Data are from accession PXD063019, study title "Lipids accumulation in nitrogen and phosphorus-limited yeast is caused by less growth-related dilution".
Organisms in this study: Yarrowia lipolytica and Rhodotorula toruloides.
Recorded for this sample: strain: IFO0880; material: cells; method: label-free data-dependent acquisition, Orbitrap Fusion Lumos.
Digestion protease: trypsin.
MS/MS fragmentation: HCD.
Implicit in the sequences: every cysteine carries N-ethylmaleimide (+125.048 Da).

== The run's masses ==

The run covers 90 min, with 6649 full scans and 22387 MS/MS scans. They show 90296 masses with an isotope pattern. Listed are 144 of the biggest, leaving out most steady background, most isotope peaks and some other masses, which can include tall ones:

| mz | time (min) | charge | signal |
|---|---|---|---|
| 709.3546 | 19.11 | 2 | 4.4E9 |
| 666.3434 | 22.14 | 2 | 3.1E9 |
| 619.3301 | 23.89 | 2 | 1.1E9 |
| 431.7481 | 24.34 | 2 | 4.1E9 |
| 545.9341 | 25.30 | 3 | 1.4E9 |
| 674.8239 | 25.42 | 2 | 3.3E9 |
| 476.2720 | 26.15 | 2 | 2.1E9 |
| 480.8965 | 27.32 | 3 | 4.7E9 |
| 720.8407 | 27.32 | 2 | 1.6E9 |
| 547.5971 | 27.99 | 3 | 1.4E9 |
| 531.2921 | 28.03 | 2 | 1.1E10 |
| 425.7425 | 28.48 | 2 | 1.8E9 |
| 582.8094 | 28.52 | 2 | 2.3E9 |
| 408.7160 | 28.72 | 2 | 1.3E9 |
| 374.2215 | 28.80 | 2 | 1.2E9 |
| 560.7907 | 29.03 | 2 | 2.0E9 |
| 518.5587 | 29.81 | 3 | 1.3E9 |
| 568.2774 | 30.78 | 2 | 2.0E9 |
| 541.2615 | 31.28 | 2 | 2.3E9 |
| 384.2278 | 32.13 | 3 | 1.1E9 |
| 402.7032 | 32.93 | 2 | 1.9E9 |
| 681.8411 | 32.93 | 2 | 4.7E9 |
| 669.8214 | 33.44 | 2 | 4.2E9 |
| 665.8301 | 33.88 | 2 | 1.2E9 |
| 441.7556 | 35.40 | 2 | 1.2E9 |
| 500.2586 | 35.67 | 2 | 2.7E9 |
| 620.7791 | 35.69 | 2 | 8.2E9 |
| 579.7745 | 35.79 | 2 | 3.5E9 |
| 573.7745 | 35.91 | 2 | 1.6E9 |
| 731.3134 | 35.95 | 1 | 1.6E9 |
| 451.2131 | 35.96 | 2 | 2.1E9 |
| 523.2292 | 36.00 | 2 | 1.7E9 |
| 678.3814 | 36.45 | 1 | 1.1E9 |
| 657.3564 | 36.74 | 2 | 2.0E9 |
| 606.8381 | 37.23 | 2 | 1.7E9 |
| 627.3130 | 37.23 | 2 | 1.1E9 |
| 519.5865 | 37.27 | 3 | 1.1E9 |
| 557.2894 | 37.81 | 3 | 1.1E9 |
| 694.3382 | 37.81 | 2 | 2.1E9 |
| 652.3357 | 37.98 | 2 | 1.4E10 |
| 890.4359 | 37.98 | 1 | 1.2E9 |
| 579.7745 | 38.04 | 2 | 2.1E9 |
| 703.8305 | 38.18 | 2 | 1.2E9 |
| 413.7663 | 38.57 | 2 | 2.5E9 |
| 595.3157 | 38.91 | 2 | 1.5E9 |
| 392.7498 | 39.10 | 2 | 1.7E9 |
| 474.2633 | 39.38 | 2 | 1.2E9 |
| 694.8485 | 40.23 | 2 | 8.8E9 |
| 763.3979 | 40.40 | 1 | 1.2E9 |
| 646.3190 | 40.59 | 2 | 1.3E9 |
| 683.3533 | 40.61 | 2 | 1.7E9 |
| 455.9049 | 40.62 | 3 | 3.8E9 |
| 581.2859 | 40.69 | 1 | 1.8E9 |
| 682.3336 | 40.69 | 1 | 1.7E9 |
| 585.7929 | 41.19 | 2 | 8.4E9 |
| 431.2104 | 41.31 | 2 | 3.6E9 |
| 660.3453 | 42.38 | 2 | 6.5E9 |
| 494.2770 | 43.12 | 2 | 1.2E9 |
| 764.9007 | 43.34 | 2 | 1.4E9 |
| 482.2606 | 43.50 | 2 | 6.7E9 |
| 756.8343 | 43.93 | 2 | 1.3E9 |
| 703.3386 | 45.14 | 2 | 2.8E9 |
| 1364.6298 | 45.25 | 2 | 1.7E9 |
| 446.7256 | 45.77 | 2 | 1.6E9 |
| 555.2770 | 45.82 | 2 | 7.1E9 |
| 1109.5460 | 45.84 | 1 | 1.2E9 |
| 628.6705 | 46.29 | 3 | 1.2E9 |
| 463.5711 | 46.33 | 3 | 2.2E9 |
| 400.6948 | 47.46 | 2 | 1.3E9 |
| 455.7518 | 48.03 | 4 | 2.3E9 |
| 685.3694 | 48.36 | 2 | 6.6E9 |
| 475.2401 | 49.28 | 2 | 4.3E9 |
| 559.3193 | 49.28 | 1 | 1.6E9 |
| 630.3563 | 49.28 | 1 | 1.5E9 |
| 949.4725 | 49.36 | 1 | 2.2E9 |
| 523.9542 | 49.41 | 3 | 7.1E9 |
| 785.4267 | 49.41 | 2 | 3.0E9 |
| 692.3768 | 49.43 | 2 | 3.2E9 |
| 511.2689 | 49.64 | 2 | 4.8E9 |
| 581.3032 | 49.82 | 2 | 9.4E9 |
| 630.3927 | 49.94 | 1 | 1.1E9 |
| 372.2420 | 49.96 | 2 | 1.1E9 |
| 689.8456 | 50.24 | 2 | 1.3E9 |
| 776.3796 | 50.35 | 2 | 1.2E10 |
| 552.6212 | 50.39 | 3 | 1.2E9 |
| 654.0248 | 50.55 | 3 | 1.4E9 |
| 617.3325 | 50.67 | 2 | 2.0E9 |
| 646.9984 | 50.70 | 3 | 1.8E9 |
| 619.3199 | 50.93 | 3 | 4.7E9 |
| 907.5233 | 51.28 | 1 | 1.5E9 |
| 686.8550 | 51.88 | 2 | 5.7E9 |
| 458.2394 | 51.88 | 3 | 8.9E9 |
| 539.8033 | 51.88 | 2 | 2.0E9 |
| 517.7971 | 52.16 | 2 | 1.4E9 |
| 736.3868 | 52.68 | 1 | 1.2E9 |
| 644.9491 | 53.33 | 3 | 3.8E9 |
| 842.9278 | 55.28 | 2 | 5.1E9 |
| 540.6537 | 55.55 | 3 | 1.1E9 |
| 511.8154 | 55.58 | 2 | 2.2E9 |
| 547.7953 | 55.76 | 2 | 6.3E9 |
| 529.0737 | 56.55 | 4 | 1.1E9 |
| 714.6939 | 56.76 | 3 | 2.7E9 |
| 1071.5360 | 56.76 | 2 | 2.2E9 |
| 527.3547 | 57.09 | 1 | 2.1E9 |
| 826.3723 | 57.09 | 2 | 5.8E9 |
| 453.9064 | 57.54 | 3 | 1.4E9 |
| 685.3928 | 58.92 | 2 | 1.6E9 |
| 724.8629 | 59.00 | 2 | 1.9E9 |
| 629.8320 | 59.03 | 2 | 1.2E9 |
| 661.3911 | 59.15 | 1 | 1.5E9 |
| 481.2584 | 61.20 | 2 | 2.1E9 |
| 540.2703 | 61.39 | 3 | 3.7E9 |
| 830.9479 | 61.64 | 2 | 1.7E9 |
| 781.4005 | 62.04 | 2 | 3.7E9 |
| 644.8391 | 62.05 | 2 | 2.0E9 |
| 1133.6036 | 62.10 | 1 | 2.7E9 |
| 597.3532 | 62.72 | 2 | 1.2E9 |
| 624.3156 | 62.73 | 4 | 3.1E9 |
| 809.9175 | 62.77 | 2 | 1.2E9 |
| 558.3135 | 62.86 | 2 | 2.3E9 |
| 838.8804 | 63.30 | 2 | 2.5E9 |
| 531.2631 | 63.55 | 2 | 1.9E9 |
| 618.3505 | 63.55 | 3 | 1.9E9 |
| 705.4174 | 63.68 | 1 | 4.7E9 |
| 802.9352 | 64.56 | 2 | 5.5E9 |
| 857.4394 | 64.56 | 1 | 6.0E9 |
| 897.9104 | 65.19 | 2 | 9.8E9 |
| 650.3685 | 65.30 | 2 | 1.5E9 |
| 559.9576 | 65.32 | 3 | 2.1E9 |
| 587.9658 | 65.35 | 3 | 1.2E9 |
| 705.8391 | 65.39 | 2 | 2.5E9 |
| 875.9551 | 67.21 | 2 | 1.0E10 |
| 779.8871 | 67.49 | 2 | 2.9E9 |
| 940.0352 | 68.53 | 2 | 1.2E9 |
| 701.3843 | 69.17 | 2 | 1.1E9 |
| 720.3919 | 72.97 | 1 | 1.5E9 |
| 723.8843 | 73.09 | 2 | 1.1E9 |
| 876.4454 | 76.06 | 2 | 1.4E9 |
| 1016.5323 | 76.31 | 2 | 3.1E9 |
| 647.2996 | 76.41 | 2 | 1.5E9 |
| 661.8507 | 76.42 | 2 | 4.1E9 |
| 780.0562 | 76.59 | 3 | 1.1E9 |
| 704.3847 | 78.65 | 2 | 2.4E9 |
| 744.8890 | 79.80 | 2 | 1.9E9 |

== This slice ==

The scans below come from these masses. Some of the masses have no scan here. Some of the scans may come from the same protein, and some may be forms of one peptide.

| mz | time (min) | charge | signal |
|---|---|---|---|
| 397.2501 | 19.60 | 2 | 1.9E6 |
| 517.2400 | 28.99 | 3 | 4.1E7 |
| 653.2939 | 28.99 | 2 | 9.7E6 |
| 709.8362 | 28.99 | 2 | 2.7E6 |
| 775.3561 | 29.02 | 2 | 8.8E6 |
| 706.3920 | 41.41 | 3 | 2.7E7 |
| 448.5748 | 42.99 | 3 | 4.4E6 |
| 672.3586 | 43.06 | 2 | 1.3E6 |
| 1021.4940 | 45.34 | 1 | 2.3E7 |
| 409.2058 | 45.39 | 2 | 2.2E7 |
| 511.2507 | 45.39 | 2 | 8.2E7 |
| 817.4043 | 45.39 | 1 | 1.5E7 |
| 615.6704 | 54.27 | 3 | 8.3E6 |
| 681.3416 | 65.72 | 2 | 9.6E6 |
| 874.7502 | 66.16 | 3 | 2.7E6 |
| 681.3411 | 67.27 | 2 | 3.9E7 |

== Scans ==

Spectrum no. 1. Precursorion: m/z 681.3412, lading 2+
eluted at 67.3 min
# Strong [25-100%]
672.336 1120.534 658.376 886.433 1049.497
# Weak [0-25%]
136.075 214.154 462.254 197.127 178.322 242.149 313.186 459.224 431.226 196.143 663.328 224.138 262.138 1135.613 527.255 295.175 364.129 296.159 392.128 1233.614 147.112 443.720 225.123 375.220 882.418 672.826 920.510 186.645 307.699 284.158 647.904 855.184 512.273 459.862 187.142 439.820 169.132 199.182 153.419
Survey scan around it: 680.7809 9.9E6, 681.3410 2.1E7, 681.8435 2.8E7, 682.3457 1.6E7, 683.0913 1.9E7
Peak assignments: y1 at 147.11; y2 at 262.14; y3 at 375.22; y4 at 462.25; y6 at 658.38; y7 at 886.43; y7 2+ at 443.72; y8 at 1049.50; y9 at 1120.53; y10 at 1233.61; b2 at 242.15; b3 at 313.19; b2-H2O at 224.14; b2-NH3 at 225.12; b3-H2O at 295.18; b3-NH3 at 296.16; b4-NH3 at 459.22; b7-H2O at 882.42; a2 at 214.15; p-H2O 2+ at 672.34; p-NH3 2+ at 672.83; int. PV-CO at 169.13; int. PV at 197.13; int. PVS at 284.16; int. YC-CO at 364.13; int. YC at 392.13; int. PVSLD at 512.27; immonium Y at 136.08
Best hit: QLAYCPVSLDK
Probability: 0.99
From: BY PROTMAP: gi|472587604|gb|EMS25100.1| mRNA processing-related protein [Rhodosporidium toruloides NP11] gi|647398653|emb|CDR42756.1| RHTO0S07e03796g1_1 [Rhodosporidium toruloides] (FGENESH: predicted gene_7.95, A0A0K3CDQ3)

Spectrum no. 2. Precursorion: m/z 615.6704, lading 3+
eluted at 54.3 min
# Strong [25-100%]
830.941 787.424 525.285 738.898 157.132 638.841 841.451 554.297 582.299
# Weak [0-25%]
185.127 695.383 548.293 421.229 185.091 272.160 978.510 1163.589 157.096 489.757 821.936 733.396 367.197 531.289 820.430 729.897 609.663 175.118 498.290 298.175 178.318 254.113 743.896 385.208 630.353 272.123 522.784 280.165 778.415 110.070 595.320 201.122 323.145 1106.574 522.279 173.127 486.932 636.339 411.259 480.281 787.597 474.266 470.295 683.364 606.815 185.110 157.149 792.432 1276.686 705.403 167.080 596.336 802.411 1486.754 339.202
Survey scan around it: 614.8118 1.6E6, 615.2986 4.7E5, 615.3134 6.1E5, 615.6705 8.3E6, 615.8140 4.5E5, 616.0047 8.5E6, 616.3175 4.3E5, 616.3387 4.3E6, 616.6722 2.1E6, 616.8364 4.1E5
Peak assignments: y1 at 175.12; y4 at 474.27; y5 at 531.29; y6 at 630.35; y8 at 841.45; y8 2+ at 421.23; y9 at 978.51; y9 2+ at 489.76; y10 at 1106.57; y11 at 1163.59; y11 2+ at 582.30; y12 2+ at 638.84; y13 2+ at 695.38; y14 2+ at 738.90; y15 2+ at 787.42; y15 3+ at 525.29; y16 2+ at 830.94; y16 3+ at 554.30; b2 at 185.13; b3 at 272.16; y14-H2O 2+ at 729.90; y15-H2O 2+ at 778.42; y16-H2O 2+ at 821.94; a2 at 157.13; p-H2O 3+ at 609.66; int. VG at 157.10; int. SP-H2O at 167.08; int. IS-CO at 173.13; int. SP at 185.09; int. IS at 201.12; int. SPS-H2O at 254.11; int. SPS at 272.12; int. ISP-H2O at 280.17; int. ISP at 298.18; int. GQH at 323.15; int. ISPS at 385.21; int. PSLL at 411.26; int. PSLLGQ at 596.34; immonium H at 110.07
Best hit: AISPSLLGQHPNVGAVER
Probability: 0.99
From: Uncharacterized protein (FGENESH: predicted gene_6.230, A0A0K3CFU9)

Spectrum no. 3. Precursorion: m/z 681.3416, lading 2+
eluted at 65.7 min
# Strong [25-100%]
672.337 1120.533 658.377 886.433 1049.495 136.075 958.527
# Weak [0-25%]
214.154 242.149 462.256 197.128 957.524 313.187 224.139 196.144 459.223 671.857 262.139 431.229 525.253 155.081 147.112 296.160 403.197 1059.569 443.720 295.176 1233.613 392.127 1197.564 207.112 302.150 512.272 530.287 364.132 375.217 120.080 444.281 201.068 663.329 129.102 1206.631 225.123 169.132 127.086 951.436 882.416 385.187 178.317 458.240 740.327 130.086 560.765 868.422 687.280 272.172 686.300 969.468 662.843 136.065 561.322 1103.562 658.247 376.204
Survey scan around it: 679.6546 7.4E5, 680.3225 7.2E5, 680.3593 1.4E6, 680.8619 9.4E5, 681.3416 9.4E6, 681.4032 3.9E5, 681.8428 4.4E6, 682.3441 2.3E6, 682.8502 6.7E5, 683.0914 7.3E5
The same precursor as scan 1, but 2 min earlier. The peaks in common include scan 1's y2, y4, y6, y7, y7 2+, y8, y9 and y10.
Peak assignments: y1 at 147.11; y2 at 262.14; y4 at 462.26; y5 at 561.32; y6 at 658.38; y7 at 886.43; y7 2+ at 443.72; y8 at 1049.50; y8 2+ at 525.25; y9 at 1120.53; y9 2+ at 560.77; y10 at 1233.61; b2 at 242.15; b3 at 313.19; y1-H2O at 129.10; y1-NH3 at 130.09; y7-H2O at 868.42; b2-H2O at 224.14; b2-NH3 at 225.12; b3-H2O at 295.18; b3-NH3 at 296.16; b4-H2O at 458.24; b4-NH3 at 459.22; b5-H2O at 686.30; b5-NH3 at 687.28; b7-H2O at 882.42; b10-H2O at 1197.56; a2 at 214.15; p-H2O 2+ at 672.34; int. PV-CO at 169.13; int. PV at 197.13; int. YC-CO at 364.13; int. YC at 392.13; int. PVSLD at 512.27; immonium Y at 136.08
Best hit: QLAYCPVSLDK
Probability: 0.99
From: BY PROTMAP: gi|472587604|gb|EMS25100.1| mRNA processing-related protein [Rhodosporidium toruloides NP11] gi|647398653|emb|CDR42756.1| RHTO0S07e03796g1_1 [Rhodosporidium toruloides] (FGENESH: predicted gene_7.95, A0A0K3CDQ3)

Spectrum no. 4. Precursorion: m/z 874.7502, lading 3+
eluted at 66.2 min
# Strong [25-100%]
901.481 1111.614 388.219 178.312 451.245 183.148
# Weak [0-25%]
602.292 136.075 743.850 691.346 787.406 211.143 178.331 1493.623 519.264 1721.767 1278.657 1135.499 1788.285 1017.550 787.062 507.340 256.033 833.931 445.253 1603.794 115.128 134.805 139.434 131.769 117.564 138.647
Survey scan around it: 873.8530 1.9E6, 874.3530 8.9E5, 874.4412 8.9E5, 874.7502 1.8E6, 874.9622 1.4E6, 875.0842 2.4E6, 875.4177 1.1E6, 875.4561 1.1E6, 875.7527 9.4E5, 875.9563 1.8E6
Peak assignments: y4 at 388.22; y5 at 519.26; y7 at 691.35; y9 at 901.48; y9 2+ at 451.25; y11 at 1111.61; b5 at 602.29; b10 at 1135.50; b16 at 1721.77; y8-NH3 at 787.41; b14-H2O at 1493.62; int. LP-CO at 183.15; int. LP at 211.14; immonium Y at 136.08
Best hit: YTSHLPN[Deamidated]GTYDSSSPIPLTAMPGSK
Probability: 0.90
From: BY PROTMAP: gi|472580555|gb|EMS18347.1| carboxylesterase type B [Rhodosporidium toruloides NP11] gi|647401877|emb|CDR48232.1| RHTO0S16e04104g1_1 [Rhodosporidium toruloides] (FGENESH: predicted gene_6.322, A0A0K3CCQ5)

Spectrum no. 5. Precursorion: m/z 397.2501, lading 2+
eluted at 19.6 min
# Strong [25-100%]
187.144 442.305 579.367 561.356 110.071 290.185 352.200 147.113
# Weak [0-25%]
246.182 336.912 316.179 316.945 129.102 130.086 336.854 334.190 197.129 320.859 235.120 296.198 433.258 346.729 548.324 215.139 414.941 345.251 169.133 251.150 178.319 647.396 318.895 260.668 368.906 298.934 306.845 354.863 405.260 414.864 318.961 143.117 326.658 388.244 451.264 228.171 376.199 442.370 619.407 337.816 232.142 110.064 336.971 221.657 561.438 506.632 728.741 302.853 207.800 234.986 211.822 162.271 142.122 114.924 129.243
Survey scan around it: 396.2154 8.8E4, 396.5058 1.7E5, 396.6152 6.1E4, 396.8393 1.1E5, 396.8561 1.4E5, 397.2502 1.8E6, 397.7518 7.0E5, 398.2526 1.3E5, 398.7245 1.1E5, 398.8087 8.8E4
Peak assignments: y1 at 147.11; y2 at 246.18; y3 at 345.25; y4 at 442.31; y4 2+ at 221.66; y5 at 579.37; y5 2+ at 290.19; y6 2+ at 346.73; b2 at 215.14; b3 at 352.20; b5 at 548.32; b6 at 647.40; y1-H2O at 129.10; y1-NH3 at 130.09; y2-H2O at 228.17; b2-H2O at 197.13; b3-H2O at 334.19; a2 at 187.14; p-H2O 2+ at 388.24; int. HP at 235.12; int. LH at 251.15; int. PVV at 296.20; int. HPVV at 433.26; immonium H at 110.07
Best hit: TLHPVVK
Probability: 0.99
From: BY PROTMAP: gi|472587604|gb|EMS25100.1| mRNA processing-related protein [Rhodosporidium toruloides NP11] gi|647398653|emb|CDR42756.1| RHTO0S07e03796g1_1 [Rhodosporidium toruloides] (FGENESH: predicted gene_7.95, A0A0K3CDQ3)

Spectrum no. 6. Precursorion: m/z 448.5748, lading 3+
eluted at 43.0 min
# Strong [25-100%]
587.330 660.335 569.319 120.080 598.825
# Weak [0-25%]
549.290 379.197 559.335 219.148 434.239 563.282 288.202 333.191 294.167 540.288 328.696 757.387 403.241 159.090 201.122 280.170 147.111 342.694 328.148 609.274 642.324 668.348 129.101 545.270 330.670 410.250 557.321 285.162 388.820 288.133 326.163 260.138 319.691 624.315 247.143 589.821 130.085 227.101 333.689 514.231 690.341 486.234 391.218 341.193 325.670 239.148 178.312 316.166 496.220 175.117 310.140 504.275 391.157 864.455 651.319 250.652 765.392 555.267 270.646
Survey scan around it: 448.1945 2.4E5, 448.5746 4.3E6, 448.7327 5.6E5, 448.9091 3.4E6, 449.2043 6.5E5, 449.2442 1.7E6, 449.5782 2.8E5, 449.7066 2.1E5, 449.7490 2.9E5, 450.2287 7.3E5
Peak assignments: y1 at 147.11; y2 at 333.19; y3 at 434.24; y4 at 563.28; y5 at 660.34; y5 2+ at 330.67; y6 at 757.39; y6 2+ at 379.20; y9 2+ at 549.29; y10 2+ at 598.83; b2 at 247.14; b3 at 403.24; b4 2+ at 250.65; b5 at 587.33; b5 2+ at 294.17; b6 2+ at 342.69; b7 2+ at 391.22; y1-H2O at 129.10; y1-NH3 at 130.09; y2-NH3 at 316.17; y4-H2O at 545.27; y5-H2O at 642.32; y9-H2O 2+ at 540.29; y10-H2O 2+ at 589.82; b5-H2O at 569.32; b5-H2O 2+ at 285.16; b6-H2O 2+ at 333.69; a2 at 219.15; a5 at 559.34; int. PE at 227.10; int. TW-CO at 260.14; int. TW at 288.13; int. PET-H2O at 310.14; int. PET at 328.15; int. RPS at 341.19; int. PETW at 514.23; immonium F at 120.08; immonium W at 159.09
Best hit: FVRPSPPETWK
Probability: 0.99
From: BY PROTMAP: gi|472580555|gb|EMS18347.1| carboxylesterase type B [Rhodosporidium toruloides NP11] gi|647401877|emb|CDR48232.1| RHTO0S16e04104g1_1 [Rhodosporidium toruloides] (FGENESH: predicted gene_6.322, A0A0K3CCQ5)

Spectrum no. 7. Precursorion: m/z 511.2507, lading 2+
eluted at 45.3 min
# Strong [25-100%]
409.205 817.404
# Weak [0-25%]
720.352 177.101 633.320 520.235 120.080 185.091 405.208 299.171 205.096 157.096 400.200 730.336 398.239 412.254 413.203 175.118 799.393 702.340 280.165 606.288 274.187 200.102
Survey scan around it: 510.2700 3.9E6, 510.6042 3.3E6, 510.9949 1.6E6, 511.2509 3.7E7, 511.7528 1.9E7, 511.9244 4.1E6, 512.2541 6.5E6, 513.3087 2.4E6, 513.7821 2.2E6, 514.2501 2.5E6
Peak assignments: y1 at 175.12; y3 at 405.21; y4 at 520.24; y5 at 633.32; y6 at 720.35; y7 at 817.40; y7 2+ at 409.21; b2 at 205.10; y6-H2O at 702.34; y7-H2O at 799.39; y7-H2O 2+ at 400.20; a2 at 177.10; int. PS-CO at 157.10; int. PS at 185.09; int. PSID at 413.20; immonium F at 120.08
Best hit: GFPSIDTER
Probability: 0.99
From: BY PROTMAP: gi|472587604|gb|EMS25100.1| mRNA processing-related protein [Rhodosporidium toruloides NP11] gi|647398653|emb|CDR42756.1| RHTO0S07e03796g1_1 [Rhodosporidium toruloides] (FGENESH: predicted gene_7.95, A0A0K3CDQ3)

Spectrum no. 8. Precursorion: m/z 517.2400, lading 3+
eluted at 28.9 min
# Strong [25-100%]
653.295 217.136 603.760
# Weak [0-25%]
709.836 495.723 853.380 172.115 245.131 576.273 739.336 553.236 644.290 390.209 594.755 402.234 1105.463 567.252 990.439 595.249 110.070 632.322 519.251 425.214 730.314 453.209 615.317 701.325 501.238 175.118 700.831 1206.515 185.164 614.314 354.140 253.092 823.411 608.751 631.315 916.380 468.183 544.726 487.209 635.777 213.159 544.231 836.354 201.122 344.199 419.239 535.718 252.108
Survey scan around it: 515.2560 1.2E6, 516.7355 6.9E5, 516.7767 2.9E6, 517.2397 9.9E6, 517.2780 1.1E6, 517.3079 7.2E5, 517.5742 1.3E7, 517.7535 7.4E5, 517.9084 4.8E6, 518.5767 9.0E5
Peak assignments: y1 at 175.12; y4 at 390.21; y5 at 519.25; y6 at 576.27; y7 at 739.34; y8 at 853.38; y9 at 990.44; y9 2+ at 495.72; y10 at 1105.46; y10 2+ at 553.24; y11 at 1206.52; y11 2+ at 603.76; y12 2+ at 653.30; y13 2+ at 709.84; b2 at 245.13; b3 at 344.20; y5-H2O at 501.24; y8-NH3 at 836.35; y9-NH3 2+ at 487.21; y10-H2O 2+ at 544.23; y10-NH3 2+ at 544.73; y11-H2O 2+ at 594.76; y11-NH3 2+ at 595.25; y12-H2O 2+ at 644.29; y13-H2O 2+ at 700.83; y13-NH3 2+ at 701.33; a2 at 217.14; int. IV-CO at 185.16; int. VT at 201.12; int. IV at 213.16; int. HN at 252.11; int. DH at 253.09; int. TDH at 354.14; int. VTDH at 453.21; int. TDHN at 468.18; immonium H at 110.07
Best hit: MIVTDHNYGEGSAR
Probability: 0.99
From: Aconitate hydratase (Rt10032_c11g4609, A0A511KJN2)

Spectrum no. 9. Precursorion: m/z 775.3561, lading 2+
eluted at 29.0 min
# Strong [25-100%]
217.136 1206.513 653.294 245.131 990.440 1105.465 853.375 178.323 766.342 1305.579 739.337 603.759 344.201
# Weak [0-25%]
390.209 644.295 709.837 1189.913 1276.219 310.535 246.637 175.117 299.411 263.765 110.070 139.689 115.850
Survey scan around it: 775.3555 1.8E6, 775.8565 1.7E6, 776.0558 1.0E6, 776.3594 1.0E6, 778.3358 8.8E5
Same neutral mass as scan 8, at another charge and at about the same time. Shared peaks include that scan's y7, y8, y9, y10, y11, y11 2+, y12 2+ and y13 2+.
Peak assignments: y1 at 175.12; y4 at 390.21; y7 at 739.34; y8 at 853.38; y9 at 990.44; y10 at 1105.47; y11 at 1206.51; y11 2+ at 603.76; y12 at 1305.58; y12 2+ at 653.29; y13 2+ at 709.84; b2 at 245.13; b3 at 344.20; y12-H2O 2+ at 644.30; a2 at 217.14; immonium H at 110.07
Best hit: MIVTDHNYGEGSAR
Probability: 0.99
From: Aconitate hydratase (Rt10032_c11g4609, A0A511KJN2)

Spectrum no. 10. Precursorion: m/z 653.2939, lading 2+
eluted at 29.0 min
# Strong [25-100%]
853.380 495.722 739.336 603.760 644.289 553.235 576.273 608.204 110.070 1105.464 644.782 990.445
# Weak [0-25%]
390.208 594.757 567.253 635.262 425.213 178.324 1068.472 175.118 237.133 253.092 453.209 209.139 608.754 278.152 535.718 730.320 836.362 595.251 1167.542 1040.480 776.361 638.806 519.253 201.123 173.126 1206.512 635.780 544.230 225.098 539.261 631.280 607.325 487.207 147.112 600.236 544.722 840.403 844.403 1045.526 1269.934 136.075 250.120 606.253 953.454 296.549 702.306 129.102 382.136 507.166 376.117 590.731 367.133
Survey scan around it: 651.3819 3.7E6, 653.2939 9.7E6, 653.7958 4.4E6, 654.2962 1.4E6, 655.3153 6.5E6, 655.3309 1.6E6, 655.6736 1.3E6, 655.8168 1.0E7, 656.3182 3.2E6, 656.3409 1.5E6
Relative to scan 9, the neutral mass is about 244.12 Da lighter. The two peak together, so the shorter may have broken off the longer in the ion source. Shared peaks include scan 9's y1, y4, y7, y8, y9, y10, y11 and y11 2+.
Peak assignments: y1 at 175.12; y4 at 390.21; y5 at 519.25; y6 at 576.27; y7 at 739.34; y8 at 853.38; y9 at 990.45; y9 2+ at 495.72; y10 at 1105.46; y10 2+ at 553.24; y11 at 1206.51; y11 2+ at 603.76; b2 at 201.12; b4 at 453.21; b5 at 567.25; b6 at 730.32; b9 2+ at 487.21; y10-H2O 2+ at 544.23; y10-NH3 2+ at 544.72; y11-H2O 2+ at 594.76; y11-NH3 2+ at 595.25; a2 at 173.13; a4 at 425.21; a5 at 539.26; p-H2O 2+ at 644.29; p-NH3 2+ at 644.78; int. DH-CO at 225.10; int. DH at 253.09; int. DHN at 367.13; immonium H at 110.07; immonium Y at 136.08
Best hit: VTDHNYGEGSAR
Probability: 0.99
From: Aconitate hydratase (Rt10032_c11g4609, A0A511KJN2)

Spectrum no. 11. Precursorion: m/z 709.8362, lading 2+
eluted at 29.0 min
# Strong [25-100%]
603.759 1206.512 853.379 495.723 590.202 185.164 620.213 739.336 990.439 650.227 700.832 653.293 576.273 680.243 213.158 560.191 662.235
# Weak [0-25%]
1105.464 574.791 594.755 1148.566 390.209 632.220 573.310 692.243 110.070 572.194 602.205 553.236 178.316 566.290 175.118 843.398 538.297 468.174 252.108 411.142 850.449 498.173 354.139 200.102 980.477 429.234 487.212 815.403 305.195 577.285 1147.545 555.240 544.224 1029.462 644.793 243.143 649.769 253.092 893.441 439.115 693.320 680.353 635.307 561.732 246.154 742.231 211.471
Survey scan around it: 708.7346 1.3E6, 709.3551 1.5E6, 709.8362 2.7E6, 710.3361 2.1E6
Relative to scan 10, this peptide measures about 113.08 Da heavier. The two peak together, so the shorter may have broken off the longer in the ion source. Shared peaks include scan 10's y7, y8, y9, y9 2+, y10, y10 2+, y11 and y11 2+. Moved by the same mass: scan 10's b4 to 566.29 (b5 here), b6 to 843.40 (b7 here).
Peak assignments: y1 at 175.12; y2 at 246.15; y4 at 390.21; y6 at 576.27; y7 at 739.34; y8 at 853.38; y9 at 990.44; y9 2+ at 495.72; y10 at 1105.46; y10 2+ at 553.24; y11 at 1206.51; y11 2+ at 603.76; y12 2+ at 653.29; b2 at 213.16; b4 at 429.23; b5 at 566.29; b7 at 843.40; b9 at 1029.46; y9-NH3 2+ at 487.21; y11-H2O 2+ at 594.76; a2 at 185.16; a5 at 538.30; a7 at 815.40; p-H2O 2+ at 700.83; int. HN at 252.11; int. DH at 253.09; int. TDH at 354.14; immonium H at 110.07
Best hit: IVTDHNYGEGSAR
Probability: 0.99
From: Aconitate hydratase (Rt10032_c11g4609, A0A511KJN2)

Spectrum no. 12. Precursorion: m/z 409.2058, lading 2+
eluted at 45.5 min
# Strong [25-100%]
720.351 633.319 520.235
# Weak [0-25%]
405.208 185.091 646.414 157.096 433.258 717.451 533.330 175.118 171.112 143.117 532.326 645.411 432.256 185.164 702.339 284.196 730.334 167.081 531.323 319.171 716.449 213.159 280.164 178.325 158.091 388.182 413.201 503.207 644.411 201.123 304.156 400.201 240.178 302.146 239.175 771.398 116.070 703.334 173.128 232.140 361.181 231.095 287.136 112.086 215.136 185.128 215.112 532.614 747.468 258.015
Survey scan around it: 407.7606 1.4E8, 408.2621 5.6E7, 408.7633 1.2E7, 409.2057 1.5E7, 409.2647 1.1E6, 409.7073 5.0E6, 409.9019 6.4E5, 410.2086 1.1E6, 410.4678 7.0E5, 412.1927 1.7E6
Compared with scan 7, this peptide measures about 204.09 Da lighter. The two peak together, so the shorter may have broken off the longer in the ion source. The peaks in common include scan 7's y1, y3, y4, y5 and y6.
Peak assignments: y1 at 175.12; y3 at 405.21; y4 at 520.24; y5 at 633.32; y6 at 720.35; b2 at 185.09; b4 at 413.20; y1-NH3 at 158.09; y2-NH3 at 287.14; y3-NH3 at 388.18; y4-NH3 at 503.21; y6-H2O at 702.34; b2-H2O at 167.08; b3-H2O at 280.16; a2 at 157.10; p-H2O 2+ at 400.20; int. SI-CO at 173.13; int. SI at 201.12; int. TE at 231.10; immonium R-NH3 at 112.09
Best hit: PSIDTER
Probability: 0.99
From: BY PROTMAP: gi|472587604|gb|EMS25100.1| mRNA processing-related protein [Rhodosporidium toruloides NP11] gi|647398653|emb|CDR42756.1| RHTO0S07e03796g1_1 [Rhodosporidium toruloides] (FGENESH: predicted gene_7.95, A0A0K3CDQ3)

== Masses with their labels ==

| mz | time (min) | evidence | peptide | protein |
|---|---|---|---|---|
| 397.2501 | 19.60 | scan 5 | TLHPVVK | BY PROTMAP: gi|472587604|gb|EMS25100.1| mRNA processing-related protein [Rhodosporidium toruloides NP11] gi|647398653|emb|CDR42756.1| RHTO0S07e03796g1_1 [Rhodosporidium toruloides] (A0A0K3CDQ3) |
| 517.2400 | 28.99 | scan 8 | MIVTDHNYGEGSAR | Aconitate hydratase (A0A511KJN2) |
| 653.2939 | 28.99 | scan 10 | VTDHNYGEGSAR | Aconitate hydratase (A0A511KJN2) |
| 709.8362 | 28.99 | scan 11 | IVTDHNYGEGSAR | Aconitate hydratase (A0A511KJN2) |
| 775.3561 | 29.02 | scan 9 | MIVTDHNYGEGSAR | Aconitate hydratase (A0A511KJN2) |
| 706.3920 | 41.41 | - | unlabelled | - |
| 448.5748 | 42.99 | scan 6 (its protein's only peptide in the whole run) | FVRPSPPETWK | BY PROTMAP: gi|472580555|gb|EMS18347.1| carboxylesterase type B [Rhodosporidium toruloides NP11] gi|647401877|emb|CDR48232.1| RHTO0S16e04104g1_1 [Rhodosporidium toruloides] (A0A0K3CCQ5) (rests on one peptide) |
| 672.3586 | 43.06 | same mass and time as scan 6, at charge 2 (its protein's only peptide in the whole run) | FVRPSPPETWK | BY PROTMAP: gi|472580555|gb|EMS18347.1| carboxylesterase type B [Rhodosporidium toruloides NP11] gi|647401877|emb|CDR48232.1| RHTO0S16e04104g1_1 [Rhodosporidium toruloides] (A0A0K3CCQ5) (rests on one peptide) |
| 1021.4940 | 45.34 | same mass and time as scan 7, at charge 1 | GFPSIDTER | BY PROTMAP: gi|472587604|gb|EMS25100.1| mRNA processing-related protein [Rhodosporidium toruloides NP11] gi|647398653|emb|CDR42756.1| RHTO0S07e03796g1_1 [Rhodosporidium toruloides] (A0A0K3CDQ3) |
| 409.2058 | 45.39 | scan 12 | PSIDTER | BY PROTMAP: gi|472587604|gb|EMS25100.1| mRNA processing-related protein [Rhodosporidium toruloides NP11] gi|647398653|emb|CDR42756.1| RHTO0S07e03796g1_1 [Rhodosporidium toruloides] (A0A0K3CDQ3) |
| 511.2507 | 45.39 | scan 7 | GFPSIDTER | BY PROTMAP: gi|472587604|gb|EMS25100.1| mRNA processing-related protein [Rhodosporidium toruloides NP11] gi|647398653|emb|CDR42756.1| RHTO0S07e03796g1_1 [Rhodosporidium toruloides] (A0A0K3CDQ3) |
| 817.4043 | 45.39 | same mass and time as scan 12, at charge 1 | PSIDTER | BY PROTMAP: gi|472587604|gb|EMS25100.1| mRNA processing-related protein [Rhodosporidium toruloides NP11] gi|647398653|emb|CDR42756.1| RHTO0S07e03796g1_1 [Rhodosporidium toruloides] (A0A0K3CDQ3) |
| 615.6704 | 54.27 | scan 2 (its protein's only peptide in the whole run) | AISPSLLGQHPNVGAVER | Uncharacterized protein (A0A0K3CFU9) (rests on one peptide) |
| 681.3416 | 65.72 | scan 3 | QLAYCPVSLDK | BY PROTMAP: gi|472587604|gb|EMS25100.1| mRNA processing-related protein [Rhodosporidium toruloides NP11] gi|647398653|emb|CDR42756.1| RHTO0S07e03796g1_1 [Rhodosporidium toruloides] (A0A0K3CDQ3) |
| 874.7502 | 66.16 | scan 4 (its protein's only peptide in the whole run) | YTSHLPN[Deamidated]GTYDSSSPIPLTAMPGSK | BY PROTMAP: gi|472580555|gb|EMS18347.1| carboxylesterase type B [Rhodosporidium toruloides NP11] gi|647401877|emb|CDR48232.1| RHTO0S16e04104g1_1 [Rhodosporidium toruloides] (A0A0K3CCQ5) (rests on one peptide) |
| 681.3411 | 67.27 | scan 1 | QLAYCPVSLDK | BY PROTMAP: gi|472587604|gb|EMS25100.1| mRNA processing-related protein [Rhodosporidium toruloides NP11] gi|647398653|emb|CDR42756.1| RHTO0S07e03796g1_1 [Rhodosporidium toruloides] (A0A0K3CDQ3) |

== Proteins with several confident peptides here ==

- Scans 1, 3, 5, 7 and 12: 4 peptides of BY PROTMAP: gi|472587604|gb|EMS25100.1| mRNA processing-related protein [Rhodosporidium toruloides NP11] gi|647398653|emb|CDR42756.1| RHTO0S07e03796g1_1 [Rhodosporidium toruloides] (FGENESH: predicted gene_7.95, A0A0K3CDQ3). These scans cover residues 74-84, 166-174 and 220-226 of its 453 residues.
- Scans 4 and 6: 2 peptides of BY PROTMAP: gi|472580555|gb|EMS18347.1| carboxylesterase type B [Rhodosporidium toruloides NP11] gi|647401877|emb|CDR48232.1| RHTO0S16e04104g1_1 [Rhodosporidium toruloides] (FGENESH: predicted gene_6.322, A0A0K3CCQ5). These scans cover residues 58-68 and 388-412 of its 560 residues.
- Scans 8, 9, 10 and 11: 3 peptides of Aconitate hydratase (Rt10032_c11g4609, A0A511KJN2). These scans cover residues 951-964 of its 1083 residues.